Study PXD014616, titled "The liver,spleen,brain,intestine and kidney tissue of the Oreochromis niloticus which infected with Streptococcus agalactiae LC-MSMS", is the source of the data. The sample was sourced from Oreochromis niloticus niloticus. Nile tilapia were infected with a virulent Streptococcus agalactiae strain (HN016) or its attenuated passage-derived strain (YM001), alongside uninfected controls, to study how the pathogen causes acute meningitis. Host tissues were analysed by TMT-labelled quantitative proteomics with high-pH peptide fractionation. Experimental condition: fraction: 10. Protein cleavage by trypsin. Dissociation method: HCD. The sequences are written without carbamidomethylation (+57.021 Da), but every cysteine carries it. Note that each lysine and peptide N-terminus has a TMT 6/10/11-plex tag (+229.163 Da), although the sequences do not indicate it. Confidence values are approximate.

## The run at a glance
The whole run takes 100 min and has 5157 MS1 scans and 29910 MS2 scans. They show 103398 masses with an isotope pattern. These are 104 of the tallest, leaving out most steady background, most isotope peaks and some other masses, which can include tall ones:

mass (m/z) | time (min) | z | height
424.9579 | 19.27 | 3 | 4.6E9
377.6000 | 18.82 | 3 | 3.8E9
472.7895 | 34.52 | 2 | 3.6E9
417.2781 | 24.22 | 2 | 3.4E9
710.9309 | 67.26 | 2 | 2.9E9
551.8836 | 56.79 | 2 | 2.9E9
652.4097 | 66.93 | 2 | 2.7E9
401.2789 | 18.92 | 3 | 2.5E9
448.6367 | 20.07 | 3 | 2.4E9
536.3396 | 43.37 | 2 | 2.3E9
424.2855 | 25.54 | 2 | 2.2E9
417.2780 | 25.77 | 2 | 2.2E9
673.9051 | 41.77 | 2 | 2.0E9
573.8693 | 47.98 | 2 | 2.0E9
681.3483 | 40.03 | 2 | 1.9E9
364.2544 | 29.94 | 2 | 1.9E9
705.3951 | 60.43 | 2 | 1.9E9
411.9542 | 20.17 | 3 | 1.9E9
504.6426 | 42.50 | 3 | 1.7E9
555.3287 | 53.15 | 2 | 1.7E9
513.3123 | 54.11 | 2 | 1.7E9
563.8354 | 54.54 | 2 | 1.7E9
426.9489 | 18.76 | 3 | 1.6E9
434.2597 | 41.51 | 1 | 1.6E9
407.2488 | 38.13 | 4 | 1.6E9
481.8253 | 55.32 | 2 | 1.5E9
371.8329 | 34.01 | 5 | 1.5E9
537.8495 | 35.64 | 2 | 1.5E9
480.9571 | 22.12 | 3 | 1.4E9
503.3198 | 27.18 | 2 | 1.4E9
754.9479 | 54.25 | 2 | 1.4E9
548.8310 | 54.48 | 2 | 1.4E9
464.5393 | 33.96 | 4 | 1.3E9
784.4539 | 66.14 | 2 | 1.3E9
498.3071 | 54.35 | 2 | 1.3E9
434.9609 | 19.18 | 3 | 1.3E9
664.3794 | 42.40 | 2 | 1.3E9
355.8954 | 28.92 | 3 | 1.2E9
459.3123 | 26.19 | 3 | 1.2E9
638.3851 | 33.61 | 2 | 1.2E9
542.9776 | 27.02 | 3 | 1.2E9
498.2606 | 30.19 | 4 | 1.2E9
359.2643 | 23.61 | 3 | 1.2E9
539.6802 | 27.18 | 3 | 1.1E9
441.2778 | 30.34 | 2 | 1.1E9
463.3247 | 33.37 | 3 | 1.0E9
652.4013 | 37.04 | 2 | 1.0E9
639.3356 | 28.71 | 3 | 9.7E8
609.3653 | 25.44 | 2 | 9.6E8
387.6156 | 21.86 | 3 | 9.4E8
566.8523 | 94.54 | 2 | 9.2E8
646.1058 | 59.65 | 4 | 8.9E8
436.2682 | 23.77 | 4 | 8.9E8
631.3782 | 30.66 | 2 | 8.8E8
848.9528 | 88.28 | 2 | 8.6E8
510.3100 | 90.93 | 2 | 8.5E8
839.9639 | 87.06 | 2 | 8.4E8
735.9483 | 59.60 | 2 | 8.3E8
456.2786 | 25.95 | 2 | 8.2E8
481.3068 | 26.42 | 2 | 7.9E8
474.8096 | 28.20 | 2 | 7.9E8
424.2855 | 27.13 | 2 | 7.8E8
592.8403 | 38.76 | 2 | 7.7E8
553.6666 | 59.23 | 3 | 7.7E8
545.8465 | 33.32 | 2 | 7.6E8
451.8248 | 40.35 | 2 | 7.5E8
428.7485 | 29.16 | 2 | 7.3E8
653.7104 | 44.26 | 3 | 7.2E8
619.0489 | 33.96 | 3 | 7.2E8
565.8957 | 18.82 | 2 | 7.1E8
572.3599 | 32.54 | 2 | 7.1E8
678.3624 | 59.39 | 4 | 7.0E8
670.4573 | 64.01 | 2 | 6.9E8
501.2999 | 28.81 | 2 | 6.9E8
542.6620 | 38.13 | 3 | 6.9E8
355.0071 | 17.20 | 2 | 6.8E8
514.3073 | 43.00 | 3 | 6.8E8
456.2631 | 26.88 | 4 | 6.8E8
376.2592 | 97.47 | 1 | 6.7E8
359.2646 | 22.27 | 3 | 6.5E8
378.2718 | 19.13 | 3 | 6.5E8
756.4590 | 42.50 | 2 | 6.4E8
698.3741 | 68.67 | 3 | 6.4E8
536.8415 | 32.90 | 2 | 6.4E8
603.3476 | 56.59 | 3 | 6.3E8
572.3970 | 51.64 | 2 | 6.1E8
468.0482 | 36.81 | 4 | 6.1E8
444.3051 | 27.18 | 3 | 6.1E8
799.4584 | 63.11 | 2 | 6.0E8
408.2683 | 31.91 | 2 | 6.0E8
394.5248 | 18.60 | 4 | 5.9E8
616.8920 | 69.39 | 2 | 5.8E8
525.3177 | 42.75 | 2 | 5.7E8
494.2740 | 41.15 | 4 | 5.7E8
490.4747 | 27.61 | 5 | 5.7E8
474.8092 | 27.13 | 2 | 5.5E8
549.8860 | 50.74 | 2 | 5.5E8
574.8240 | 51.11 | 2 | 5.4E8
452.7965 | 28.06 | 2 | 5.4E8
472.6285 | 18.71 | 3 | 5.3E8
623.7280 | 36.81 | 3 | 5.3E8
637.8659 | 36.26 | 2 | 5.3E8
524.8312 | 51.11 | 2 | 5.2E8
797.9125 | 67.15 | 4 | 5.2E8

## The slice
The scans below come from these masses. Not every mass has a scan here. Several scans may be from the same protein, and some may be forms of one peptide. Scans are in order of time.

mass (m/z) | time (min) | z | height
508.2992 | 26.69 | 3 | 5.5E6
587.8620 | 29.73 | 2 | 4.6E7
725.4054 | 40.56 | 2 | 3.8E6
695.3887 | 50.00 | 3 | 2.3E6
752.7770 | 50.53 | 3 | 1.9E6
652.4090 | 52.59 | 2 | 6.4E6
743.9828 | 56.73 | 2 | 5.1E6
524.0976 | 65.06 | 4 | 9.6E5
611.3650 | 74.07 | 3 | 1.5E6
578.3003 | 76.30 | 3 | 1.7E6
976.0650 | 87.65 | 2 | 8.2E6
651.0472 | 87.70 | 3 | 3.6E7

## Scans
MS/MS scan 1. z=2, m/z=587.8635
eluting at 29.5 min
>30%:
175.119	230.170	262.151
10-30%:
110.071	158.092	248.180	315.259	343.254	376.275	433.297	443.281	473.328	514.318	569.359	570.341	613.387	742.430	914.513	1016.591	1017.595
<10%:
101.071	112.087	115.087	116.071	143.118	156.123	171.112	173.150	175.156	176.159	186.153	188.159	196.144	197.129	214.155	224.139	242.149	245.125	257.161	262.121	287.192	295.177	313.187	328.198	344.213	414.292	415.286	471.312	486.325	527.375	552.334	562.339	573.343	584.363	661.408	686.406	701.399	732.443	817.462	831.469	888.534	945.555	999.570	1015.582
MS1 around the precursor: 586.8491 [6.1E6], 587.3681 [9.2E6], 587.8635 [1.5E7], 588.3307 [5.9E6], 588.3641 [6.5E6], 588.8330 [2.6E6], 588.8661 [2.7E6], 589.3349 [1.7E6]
Explained peaks: 376.275 [y1+], 433.297 [y2+], 562.339 [y3+], 661.408 [y4+], 732.443 [y5+], 888.534 [y7+], 287.192 [b1+], 344.213 [b2+], 443.281 [b3+], 514.318 [b4+], 613.387 [b5+], 742.430 [b6+], 415.286 [a3+], 486.325 [a4+], 230.170 [intact tag]
Likeliest peptide: GGVAVEGK - firm
Source protein: MARCKS-like 1a (marcksl1a, A0A669DRX1)

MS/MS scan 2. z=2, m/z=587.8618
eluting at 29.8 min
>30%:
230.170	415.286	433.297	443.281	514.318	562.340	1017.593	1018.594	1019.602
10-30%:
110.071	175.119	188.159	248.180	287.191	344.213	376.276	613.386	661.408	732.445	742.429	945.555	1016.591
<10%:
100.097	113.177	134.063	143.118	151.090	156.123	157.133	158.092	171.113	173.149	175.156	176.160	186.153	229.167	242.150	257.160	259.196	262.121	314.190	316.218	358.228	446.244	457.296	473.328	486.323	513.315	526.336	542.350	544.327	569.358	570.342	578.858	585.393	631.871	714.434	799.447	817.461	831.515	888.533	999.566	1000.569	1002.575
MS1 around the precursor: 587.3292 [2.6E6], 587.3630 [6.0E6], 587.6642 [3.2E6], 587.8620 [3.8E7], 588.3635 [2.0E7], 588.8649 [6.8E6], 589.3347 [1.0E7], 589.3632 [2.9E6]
Same precursor as scan 1 and at about the same time. Recurring here: that scan's b5+, b6+, y1+, y2+, y3+, y4+, y5+ and y7+.
Explained peaks: 376.276 [y1+], 433.297 [y2+], 562.340 [y3+], 661.408 [y4+], 732.445 [y5+], 831.515 [y6+], 888.533 [y7+], 287.191 [b1+], 344.213 [b2+], 443.281 [b3+], 514.318 [b4+], 613.386 [b5+], 742.429 [b6+], 799.447 [b7+], 544.327 [y3-H2O+], 714.434 [y5-H2O+], 259.196 [a1+], 316.218 [a2+], 415.286 [a3+], 486.323 [a4+], 585.393 [a5+], 578.858 [precursor-H2O++], 143.118 [internal VA-CO], 171.113 [internal VA], 230.170 [intact tag]
Likeliest peptide: GGVAVEGK - firm
Source protein: MARCKS-like 1a (marcksl1a, A0A669DRX1)

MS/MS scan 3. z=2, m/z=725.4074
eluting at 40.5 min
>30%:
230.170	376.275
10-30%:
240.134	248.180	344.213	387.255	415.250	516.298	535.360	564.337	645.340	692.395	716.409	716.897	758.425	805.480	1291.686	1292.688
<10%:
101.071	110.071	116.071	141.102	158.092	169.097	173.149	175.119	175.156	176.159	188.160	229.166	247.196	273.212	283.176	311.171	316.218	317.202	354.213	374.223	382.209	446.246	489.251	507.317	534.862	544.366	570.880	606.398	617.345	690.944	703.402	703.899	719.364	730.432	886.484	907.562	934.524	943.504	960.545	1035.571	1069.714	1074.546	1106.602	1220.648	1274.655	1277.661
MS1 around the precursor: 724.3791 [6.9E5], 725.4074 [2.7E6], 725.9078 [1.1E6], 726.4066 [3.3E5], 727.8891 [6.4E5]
Explained peaks: 376.275 [y1+], 507.317 [y2+], 564.337 [y3+], 692.395 [y4+], 805.480 [y5+], 934.524 [y6+], 1035.571 [y7+], 1106.602 [y8+], 344.213 [b1+], 415.250 [b2+], 516.298 [b3+], 645.340 [b4+], 758.425 [b5+], 886.484 [b6+], 943.504 [b7+], 1074.546 [b8+], 316.218 [a1+], 387.255 [a2+], 617.345 [a4+], 730.432 [a5+], 716.409 [precursor-H2O++], 716.897 [precursor-NH3++], 101.071 [immonium Q], 230.170 [intact tag]
Likeliest peptide: NATEIQGMK - firm
Source protein: Xaa-Pro aminopeptidase 1 (XPNPEP1, I3KHE1)

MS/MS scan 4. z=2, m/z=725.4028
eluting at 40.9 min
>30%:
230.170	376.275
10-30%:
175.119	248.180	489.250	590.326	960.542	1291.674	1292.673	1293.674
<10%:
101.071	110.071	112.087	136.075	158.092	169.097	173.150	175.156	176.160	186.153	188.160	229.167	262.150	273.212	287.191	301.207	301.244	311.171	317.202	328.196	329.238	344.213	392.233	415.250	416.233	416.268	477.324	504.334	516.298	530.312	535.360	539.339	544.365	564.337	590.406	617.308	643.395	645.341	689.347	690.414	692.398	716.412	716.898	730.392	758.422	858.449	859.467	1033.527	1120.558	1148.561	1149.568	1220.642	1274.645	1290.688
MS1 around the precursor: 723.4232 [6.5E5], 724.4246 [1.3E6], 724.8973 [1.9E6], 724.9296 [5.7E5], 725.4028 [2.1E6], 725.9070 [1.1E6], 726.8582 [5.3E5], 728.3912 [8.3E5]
Same precursor as scan 3 and at about the same time. Recurring here: that scan's b1+, b2+, b3+, b4+, b5+, y1+, y3+ and y4+.
Explained peaks: 376.275 [y1+], 564.337 [y3+], 692.398 [y4+], 344.213 [b1+], 415.250 [b2+], 516.298 [b3+], 645.341 [b4+], 758.422 [b5+], 716.412 [precursor-H2O++], 716.898 [precursor-NH3++], 101.071 [immonium Q], 230.170 [intact tag]
Likeliest peptide: NATEIQGMK - good
Source protein: Xaa-Pro aminopeptidase 1 (XPNPEP1, I3KHE1)
Likely also present: VSGGITDSSAGLR [z=2] - 175.119 [y1+], 416.268 [b2+], 530.312 [b4+], 590.326 [y6+], 643.395 [b5+], 859.467 [b7+], 1033.527 [y11+], 1120.558 [y12+]

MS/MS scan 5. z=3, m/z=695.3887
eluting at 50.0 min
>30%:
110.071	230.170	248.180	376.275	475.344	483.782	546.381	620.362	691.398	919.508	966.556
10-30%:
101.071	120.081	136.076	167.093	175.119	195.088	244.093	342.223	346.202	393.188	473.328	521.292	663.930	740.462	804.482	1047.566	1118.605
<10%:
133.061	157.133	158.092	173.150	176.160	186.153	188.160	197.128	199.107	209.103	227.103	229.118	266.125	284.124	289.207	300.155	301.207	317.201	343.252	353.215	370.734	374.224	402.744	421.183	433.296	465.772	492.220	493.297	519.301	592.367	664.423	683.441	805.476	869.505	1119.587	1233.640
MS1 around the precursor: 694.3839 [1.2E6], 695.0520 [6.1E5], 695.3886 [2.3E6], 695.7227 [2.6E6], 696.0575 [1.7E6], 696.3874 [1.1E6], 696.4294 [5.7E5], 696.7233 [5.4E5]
Explained peaks: 376.275 [y1+], 475.344 [y2+], 546.381 [y3+], 683.441 [y4+], 342.223 [y4++], 740.462 [y5+], 370.734 [y5++], 869.505 [y6+], 966.556 [y7+], 483.782 [y7++], 519.301 [y8++], 317.201 [b1+], 374.224 [b2+], 521.292 [b3+], 620.362 [b4+], 691.398 [b5+], 804.482 [b6+], 919.508 [b7+], 1047.566 [b8+], 1118.605 [b9+], 289.207 [a1+], 493.297 [a3+], 592.367 [a4+], 167.093 [internal GH-CO], 195.088 [internal GH], 199.107 [internal PE-CO], 209.103 [internal HA], 227.103 [internal PE], 229.118 [internal LD], 244.093 [internal DQ], 266.125 [internal GHA], 284.124 [internal PEG], 300.155 [internal ALD], 421.183 [internal PEGH], 492.220 [internal PEGHA], 101.071 [immonium Q], 110.071 [immonium H], 120.081 [immonium F], 230.170 [intact tag]
Likeliest peptide: SGFVALDQAPEGHAVK - firm
Source protein: ATP-dependent RNA helicase (DDX1, I3IVL5)

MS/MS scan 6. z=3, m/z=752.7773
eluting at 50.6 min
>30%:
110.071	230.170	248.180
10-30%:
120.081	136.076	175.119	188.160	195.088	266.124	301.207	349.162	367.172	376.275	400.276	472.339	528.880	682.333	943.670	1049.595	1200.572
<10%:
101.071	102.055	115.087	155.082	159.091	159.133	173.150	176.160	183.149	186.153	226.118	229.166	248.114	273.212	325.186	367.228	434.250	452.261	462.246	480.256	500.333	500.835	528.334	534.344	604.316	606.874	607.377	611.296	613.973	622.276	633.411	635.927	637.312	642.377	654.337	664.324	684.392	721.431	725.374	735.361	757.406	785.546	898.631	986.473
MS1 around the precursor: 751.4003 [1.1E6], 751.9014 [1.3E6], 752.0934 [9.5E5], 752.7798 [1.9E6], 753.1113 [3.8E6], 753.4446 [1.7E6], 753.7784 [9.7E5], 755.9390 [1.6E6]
Explained peaks: 376.275 [y1+], 943.670 [y4+], 472.339 [y4++], 528.880 [y5++], 635.927 [y7++], 301.207 [b1+], 400.276 [b2+], 528.334 [b3+], 642.377 [b4+], 757.406 [b5+], 986.473 [b8+], 1200.572 [b10+], 273.212 [a1+], 101.071 [immonium Q], 230.170 [intact tag]
Likeliest peptide: AVQNDGGDVDIPLKK - firm
Source protein: Gap junction protein (GJA1, I3KYR8)

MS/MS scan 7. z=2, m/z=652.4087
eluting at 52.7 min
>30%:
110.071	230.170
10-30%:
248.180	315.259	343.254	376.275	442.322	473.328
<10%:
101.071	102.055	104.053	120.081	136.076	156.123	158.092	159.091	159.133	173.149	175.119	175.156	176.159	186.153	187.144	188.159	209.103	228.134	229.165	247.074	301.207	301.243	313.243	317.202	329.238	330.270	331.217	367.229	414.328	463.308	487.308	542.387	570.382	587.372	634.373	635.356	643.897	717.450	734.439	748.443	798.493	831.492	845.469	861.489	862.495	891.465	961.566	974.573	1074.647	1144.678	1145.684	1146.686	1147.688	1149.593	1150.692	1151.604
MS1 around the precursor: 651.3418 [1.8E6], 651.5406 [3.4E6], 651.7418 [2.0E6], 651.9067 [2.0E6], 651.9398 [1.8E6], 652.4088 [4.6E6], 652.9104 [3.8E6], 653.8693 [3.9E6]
Explained peaks: 376.275 [y1+], 861.489 [y5+], 974.573 [y6+], 329.238 [b1+], 442.322 [b2+], 570.382 [b3+], 798.493 [b5+], 487.308 [y2-H2O+], 301.243 [a1+], 414.328 [a2+], 542.387 [a3+], 101.071 [immonium Q], 102.055 [immonium E], 230.170 [intact tag], 862.495 [y5+ isotope]
Likeliest peptide: VLQEVEK as its M+1 isotope - tentative; else VLGGLEEK as its M+1 isotope - speculative

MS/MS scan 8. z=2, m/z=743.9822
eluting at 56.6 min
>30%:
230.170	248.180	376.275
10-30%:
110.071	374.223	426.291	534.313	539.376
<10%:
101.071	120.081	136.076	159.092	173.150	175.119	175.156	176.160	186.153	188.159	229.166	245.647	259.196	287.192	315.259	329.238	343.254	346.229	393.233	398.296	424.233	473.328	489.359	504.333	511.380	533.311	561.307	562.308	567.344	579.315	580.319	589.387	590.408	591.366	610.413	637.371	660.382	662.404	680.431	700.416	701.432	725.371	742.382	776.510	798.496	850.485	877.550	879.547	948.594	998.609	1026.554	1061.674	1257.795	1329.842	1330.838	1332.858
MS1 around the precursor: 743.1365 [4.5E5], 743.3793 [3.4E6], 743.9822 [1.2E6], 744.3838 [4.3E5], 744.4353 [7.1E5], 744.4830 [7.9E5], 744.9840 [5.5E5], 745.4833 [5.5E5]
Explained peaks: 376.275 [y1+], 489.359 [y2+], 590.408 [y3+], 776.510 [y5+], 877.550 [y6+], 948.594 [y7+], 1061.674 [y8+], 426.291 [b2+], 539.376 [b3+], 610.413 [b4+], 798.496 [b6+], 998.609 [b8+], 879.547 [b7-H2O+], 398.296 [a2+], 511.380 [a3+], 230.170 [intact tag]
Likeliest peptide: PVIATSVTIK - firm
Source protein: NHP2-like protein 1 (SNU13, A0A669DGC6)

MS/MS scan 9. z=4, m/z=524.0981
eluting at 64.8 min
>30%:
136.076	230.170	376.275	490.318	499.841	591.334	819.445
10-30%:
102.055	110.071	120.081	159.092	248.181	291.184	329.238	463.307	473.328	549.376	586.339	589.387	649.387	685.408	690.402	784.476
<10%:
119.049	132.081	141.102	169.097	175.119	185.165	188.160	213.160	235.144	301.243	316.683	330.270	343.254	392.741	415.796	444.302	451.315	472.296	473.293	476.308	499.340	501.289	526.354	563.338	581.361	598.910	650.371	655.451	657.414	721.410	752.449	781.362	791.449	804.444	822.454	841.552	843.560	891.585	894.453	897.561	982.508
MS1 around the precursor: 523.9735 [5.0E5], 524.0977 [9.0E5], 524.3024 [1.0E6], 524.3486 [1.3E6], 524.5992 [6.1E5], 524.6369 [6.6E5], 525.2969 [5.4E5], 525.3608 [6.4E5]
Explained peaks: 376.275 [y1+], 473.328 [y2+], 415.796 [y3++], 451.315 [y4++], 499.841 [y5++], 549.376 [y6++], 598.910 [y7++], 655.451 [y8++], 343.254 [b1+], 472.296 [b2+], 586.339 [b3+], 685.408 [b4+], 784.476 [b5+], 897.561 [b6+], 444.302 [a2+], 657.414 [a4+], 526.354 [internal PAK], 102.055 [immonium E], 230.170 [intact tag]
Likeliest peptide: LENVVLVVPAKPK - firm
Source protein: Xaa-Pro aminopeptidase 1 (XPNPEP1, I3KHE1)

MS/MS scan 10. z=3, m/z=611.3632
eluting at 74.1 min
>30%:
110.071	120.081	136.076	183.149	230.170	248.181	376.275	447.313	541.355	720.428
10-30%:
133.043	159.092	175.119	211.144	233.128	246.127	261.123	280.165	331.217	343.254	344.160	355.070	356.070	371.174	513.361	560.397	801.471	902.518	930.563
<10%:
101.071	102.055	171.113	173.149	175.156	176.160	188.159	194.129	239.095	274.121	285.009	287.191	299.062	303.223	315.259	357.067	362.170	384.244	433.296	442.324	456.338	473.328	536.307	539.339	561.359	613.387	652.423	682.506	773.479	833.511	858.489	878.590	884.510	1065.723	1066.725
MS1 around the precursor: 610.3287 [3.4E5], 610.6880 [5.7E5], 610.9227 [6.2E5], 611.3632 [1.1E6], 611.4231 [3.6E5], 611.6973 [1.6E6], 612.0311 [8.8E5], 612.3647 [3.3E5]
Explained peaks: 376.275 [y1+], 447.313 [y2+], 560.397 [y3+], 720.428 [y4+], 833.511 [y5+], 930.563 [y6+], 331.217 [b1+], 541.355 [b3+], 801.471 [b5+], 902.518 [b6+], 884.510 [b6-H2O+], 303.223 [a1+], 513.361 [a3+], 773.479 [a5+], 344.160 [internal PYT-H2O], 362.170 [internal PYT], 371.174 [internal PLC], 133.043 [immonium C(cam)], 136.076 [immonium Y], 230.170 [intact tag]
Likeliest peptide: TPIPYTPLCLAK - firm
Source protein: Xaa-Pro aminopeptidase 1 (XPNPEP1, I3KHE1)

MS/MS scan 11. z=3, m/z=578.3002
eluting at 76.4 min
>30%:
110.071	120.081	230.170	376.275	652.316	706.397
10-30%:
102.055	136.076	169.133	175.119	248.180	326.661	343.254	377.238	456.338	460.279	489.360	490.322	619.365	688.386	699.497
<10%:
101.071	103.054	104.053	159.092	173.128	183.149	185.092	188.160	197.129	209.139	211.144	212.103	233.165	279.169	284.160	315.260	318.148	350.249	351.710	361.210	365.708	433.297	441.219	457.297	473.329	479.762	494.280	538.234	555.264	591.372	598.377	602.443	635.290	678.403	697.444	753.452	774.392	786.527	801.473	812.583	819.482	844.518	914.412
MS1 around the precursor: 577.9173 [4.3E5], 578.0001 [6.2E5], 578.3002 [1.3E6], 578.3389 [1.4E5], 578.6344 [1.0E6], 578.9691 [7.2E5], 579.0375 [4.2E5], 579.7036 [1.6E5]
Explained peaks: 175.119 [y1+], 441.219 [y3+], 555.264 [y4+], 652.316 [y5+], 326.661 [y5++], 914.412 [y7+], 377.238 [b1+], 490.322 [b2+], 619.365 [b3+], 706.397 [b4+], 819.482 [b5+], 538.234 [y4-NH3+], 635.290 [y5-NH3+], 318.148 [y5-NH3++], 688.386 [b4-H2O+], 801.473 [b5-H2O+], 591.372 [a3+], 678.403 [a4+], 212.103 [internal PN], 102.055 [immonium E], 110.071 [immonium H], 120.081 [immonium F], 230.170 [intact tag]
Likeliest peptide: FLESIFDPNHER - firm
Source protein: E2 ubiquitin-conjugating enzyme (LOC100693039, I3J3D8)

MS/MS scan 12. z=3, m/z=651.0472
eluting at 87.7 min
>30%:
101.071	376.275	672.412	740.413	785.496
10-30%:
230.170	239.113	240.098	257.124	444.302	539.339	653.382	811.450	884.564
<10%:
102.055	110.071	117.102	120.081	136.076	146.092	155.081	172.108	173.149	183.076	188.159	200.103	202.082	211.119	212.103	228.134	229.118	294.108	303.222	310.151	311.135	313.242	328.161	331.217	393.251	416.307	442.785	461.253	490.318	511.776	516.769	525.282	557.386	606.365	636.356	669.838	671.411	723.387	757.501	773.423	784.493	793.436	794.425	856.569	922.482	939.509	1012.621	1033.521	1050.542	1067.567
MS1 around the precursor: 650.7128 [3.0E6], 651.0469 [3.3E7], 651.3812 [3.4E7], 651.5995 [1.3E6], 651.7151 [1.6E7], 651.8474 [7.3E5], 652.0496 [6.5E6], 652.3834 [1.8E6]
Explained peaks: 376.275 [y1+], 539.339 [y2+], 653.382 [y3+], 740.413 [y4+], 811.450 [y5+], 939.509 [y6+], 1067.567 [y7+], 331.217 [b1+], 444.302 [b2+], 557.386 [b3+], 672.412 [b4+], 785.496 [b5+], 884.564 [b6+], 1012.621 [b7+], 636.356 [y3-NH3+], 723.387 [y4-NH3+], 793.436 [y5-H2O+], 794.425 [y5-NH3+], 922.482 [y6-NH3+], 461.253 [y6-H2O++], 1050.542 [y7-NH3+], 525.282 [y7-H2O++], 303.222 [a1+], 416.307 [a2+], 757.501 [a5+], 856.569 [a6+], 172.108 [internal QA-CO], 200.103 [internal QA], 202.082 [internal SN], 228.134 [internal VQ], 229.118 [internal LD], 257.124 [internal QQ], 328.161 [internal QQA], 101.071 [immonium Q], 136.076 [immonium Y], 230.170 [intact tag]
Likeliest peptide: TILDLVQQASNYK - firm
Source protein: NHP2-like protein 1 (SNU13, A0A669DGC6)

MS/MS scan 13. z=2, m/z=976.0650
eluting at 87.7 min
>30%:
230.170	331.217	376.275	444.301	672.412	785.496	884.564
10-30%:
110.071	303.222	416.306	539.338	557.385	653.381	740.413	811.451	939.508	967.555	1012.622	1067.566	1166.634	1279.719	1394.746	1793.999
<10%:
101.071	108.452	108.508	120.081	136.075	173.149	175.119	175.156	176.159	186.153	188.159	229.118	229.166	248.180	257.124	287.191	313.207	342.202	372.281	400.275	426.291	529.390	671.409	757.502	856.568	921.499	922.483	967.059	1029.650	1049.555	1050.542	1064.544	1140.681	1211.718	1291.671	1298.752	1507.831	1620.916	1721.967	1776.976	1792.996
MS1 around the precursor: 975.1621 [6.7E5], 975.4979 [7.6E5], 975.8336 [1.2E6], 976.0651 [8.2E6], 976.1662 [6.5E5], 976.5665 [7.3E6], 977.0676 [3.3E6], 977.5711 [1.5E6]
Same neutral mass as scan 12, at another charge and at about the same time. The peaks in common include that scan's b7+, y1+, y2+, y3+, y4+, y5+, y6+ and y7+.
Explained peaks: 376.275 [y1+], 539.338 [y2+], 653.381 [y3+], 740.413 [y4+], 811.451 [y5+], 939.508 [y6+], 1067.566 [y7+], 1166.634 [y8+], 1279.719 [y9+], 1394.746 [y10+], 1507.831 [y11+], 1620.916 [y12+], 331.217 [b1+], 444.301 [b2+], 557.385 [b3+], 672.412 [b4+], 785.496 [b5+], 884.564 [b6+], 1012.622 [b7+], 1140.681 [b8+], 1211.718 [b9+], 1298.752 [b10+], 921.499 [y6-H2O+], 922.483 [y6-NH3+], 1049.555 [y7-H2O+], 1050.542 [y7-NH3+], 426.291 [b2-H2O+], 303.222 [a1+], 416.306 [a2+], 529.390 [a3+], 757.502 [a5+], 856.568 [a6+], 967.059 [precursor-H2O++], 967.555 [precursor-NH3++], 229.118 [internal LD], 257.124 [internal QQ], 342.202 [internal ILD], 101.071 [immonium Q], 136.075 [immonium Y], 230.170 [intact tag]
Likeliest peptide: TILDLVQQASNYK - firm
Source protein: NHP2-like protein 1 (SNU13, A0A669DGC6)

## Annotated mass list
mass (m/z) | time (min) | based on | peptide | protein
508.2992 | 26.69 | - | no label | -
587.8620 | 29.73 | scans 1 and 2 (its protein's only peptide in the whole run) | GGVAVEGK | marcksl1a (rests on one peptide)
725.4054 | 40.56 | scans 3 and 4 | NATEIQGMK | XPNPEP1
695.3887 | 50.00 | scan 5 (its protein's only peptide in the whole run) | SGFVALDQAPEGHAVK | DDX1 (rests on one peptide)
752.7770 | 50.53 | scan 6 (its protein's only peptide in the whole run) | AVQNDGGDVDIPLKK | GJA1 (rests on one peptide)
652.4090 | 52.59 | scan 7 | VLQEVEK as its M+1 isotope (uncertain) | -
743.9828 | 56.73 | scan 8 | PVIATSVTIK | SNU13
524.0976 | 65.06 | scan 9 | LENVVLVVPAKPK | XPNPEP1
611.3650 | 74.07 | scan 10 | TPIPYTPLCLAK | XPNPEP1
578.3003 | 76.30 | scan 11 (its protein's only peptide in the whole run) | FLESIFDPNHER | E2 ubiquitin-conjugating enzyme (I3J3D8) (rests on one peptide)
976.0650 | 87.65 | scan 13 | TILDLVQQASNYK | SNU13
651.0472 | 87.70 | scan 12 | TILDLVQQASNYK | SNU13

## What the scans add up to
- Scans 3, 4, 9 and 10: 3 peptides of Xaa-Pro aminopeptidase 1 (XPNPEP1, I3KHE1). These scans cover residues 377-388, 392-400 and 605-617 of its 689 residues.
- Scans 8, 12 and 13: 2 peptides of NHP2-like protein 1 (SNU13, A0A669DGC6). These scans cover residues 114-126 and 191-200 of its 221 residues.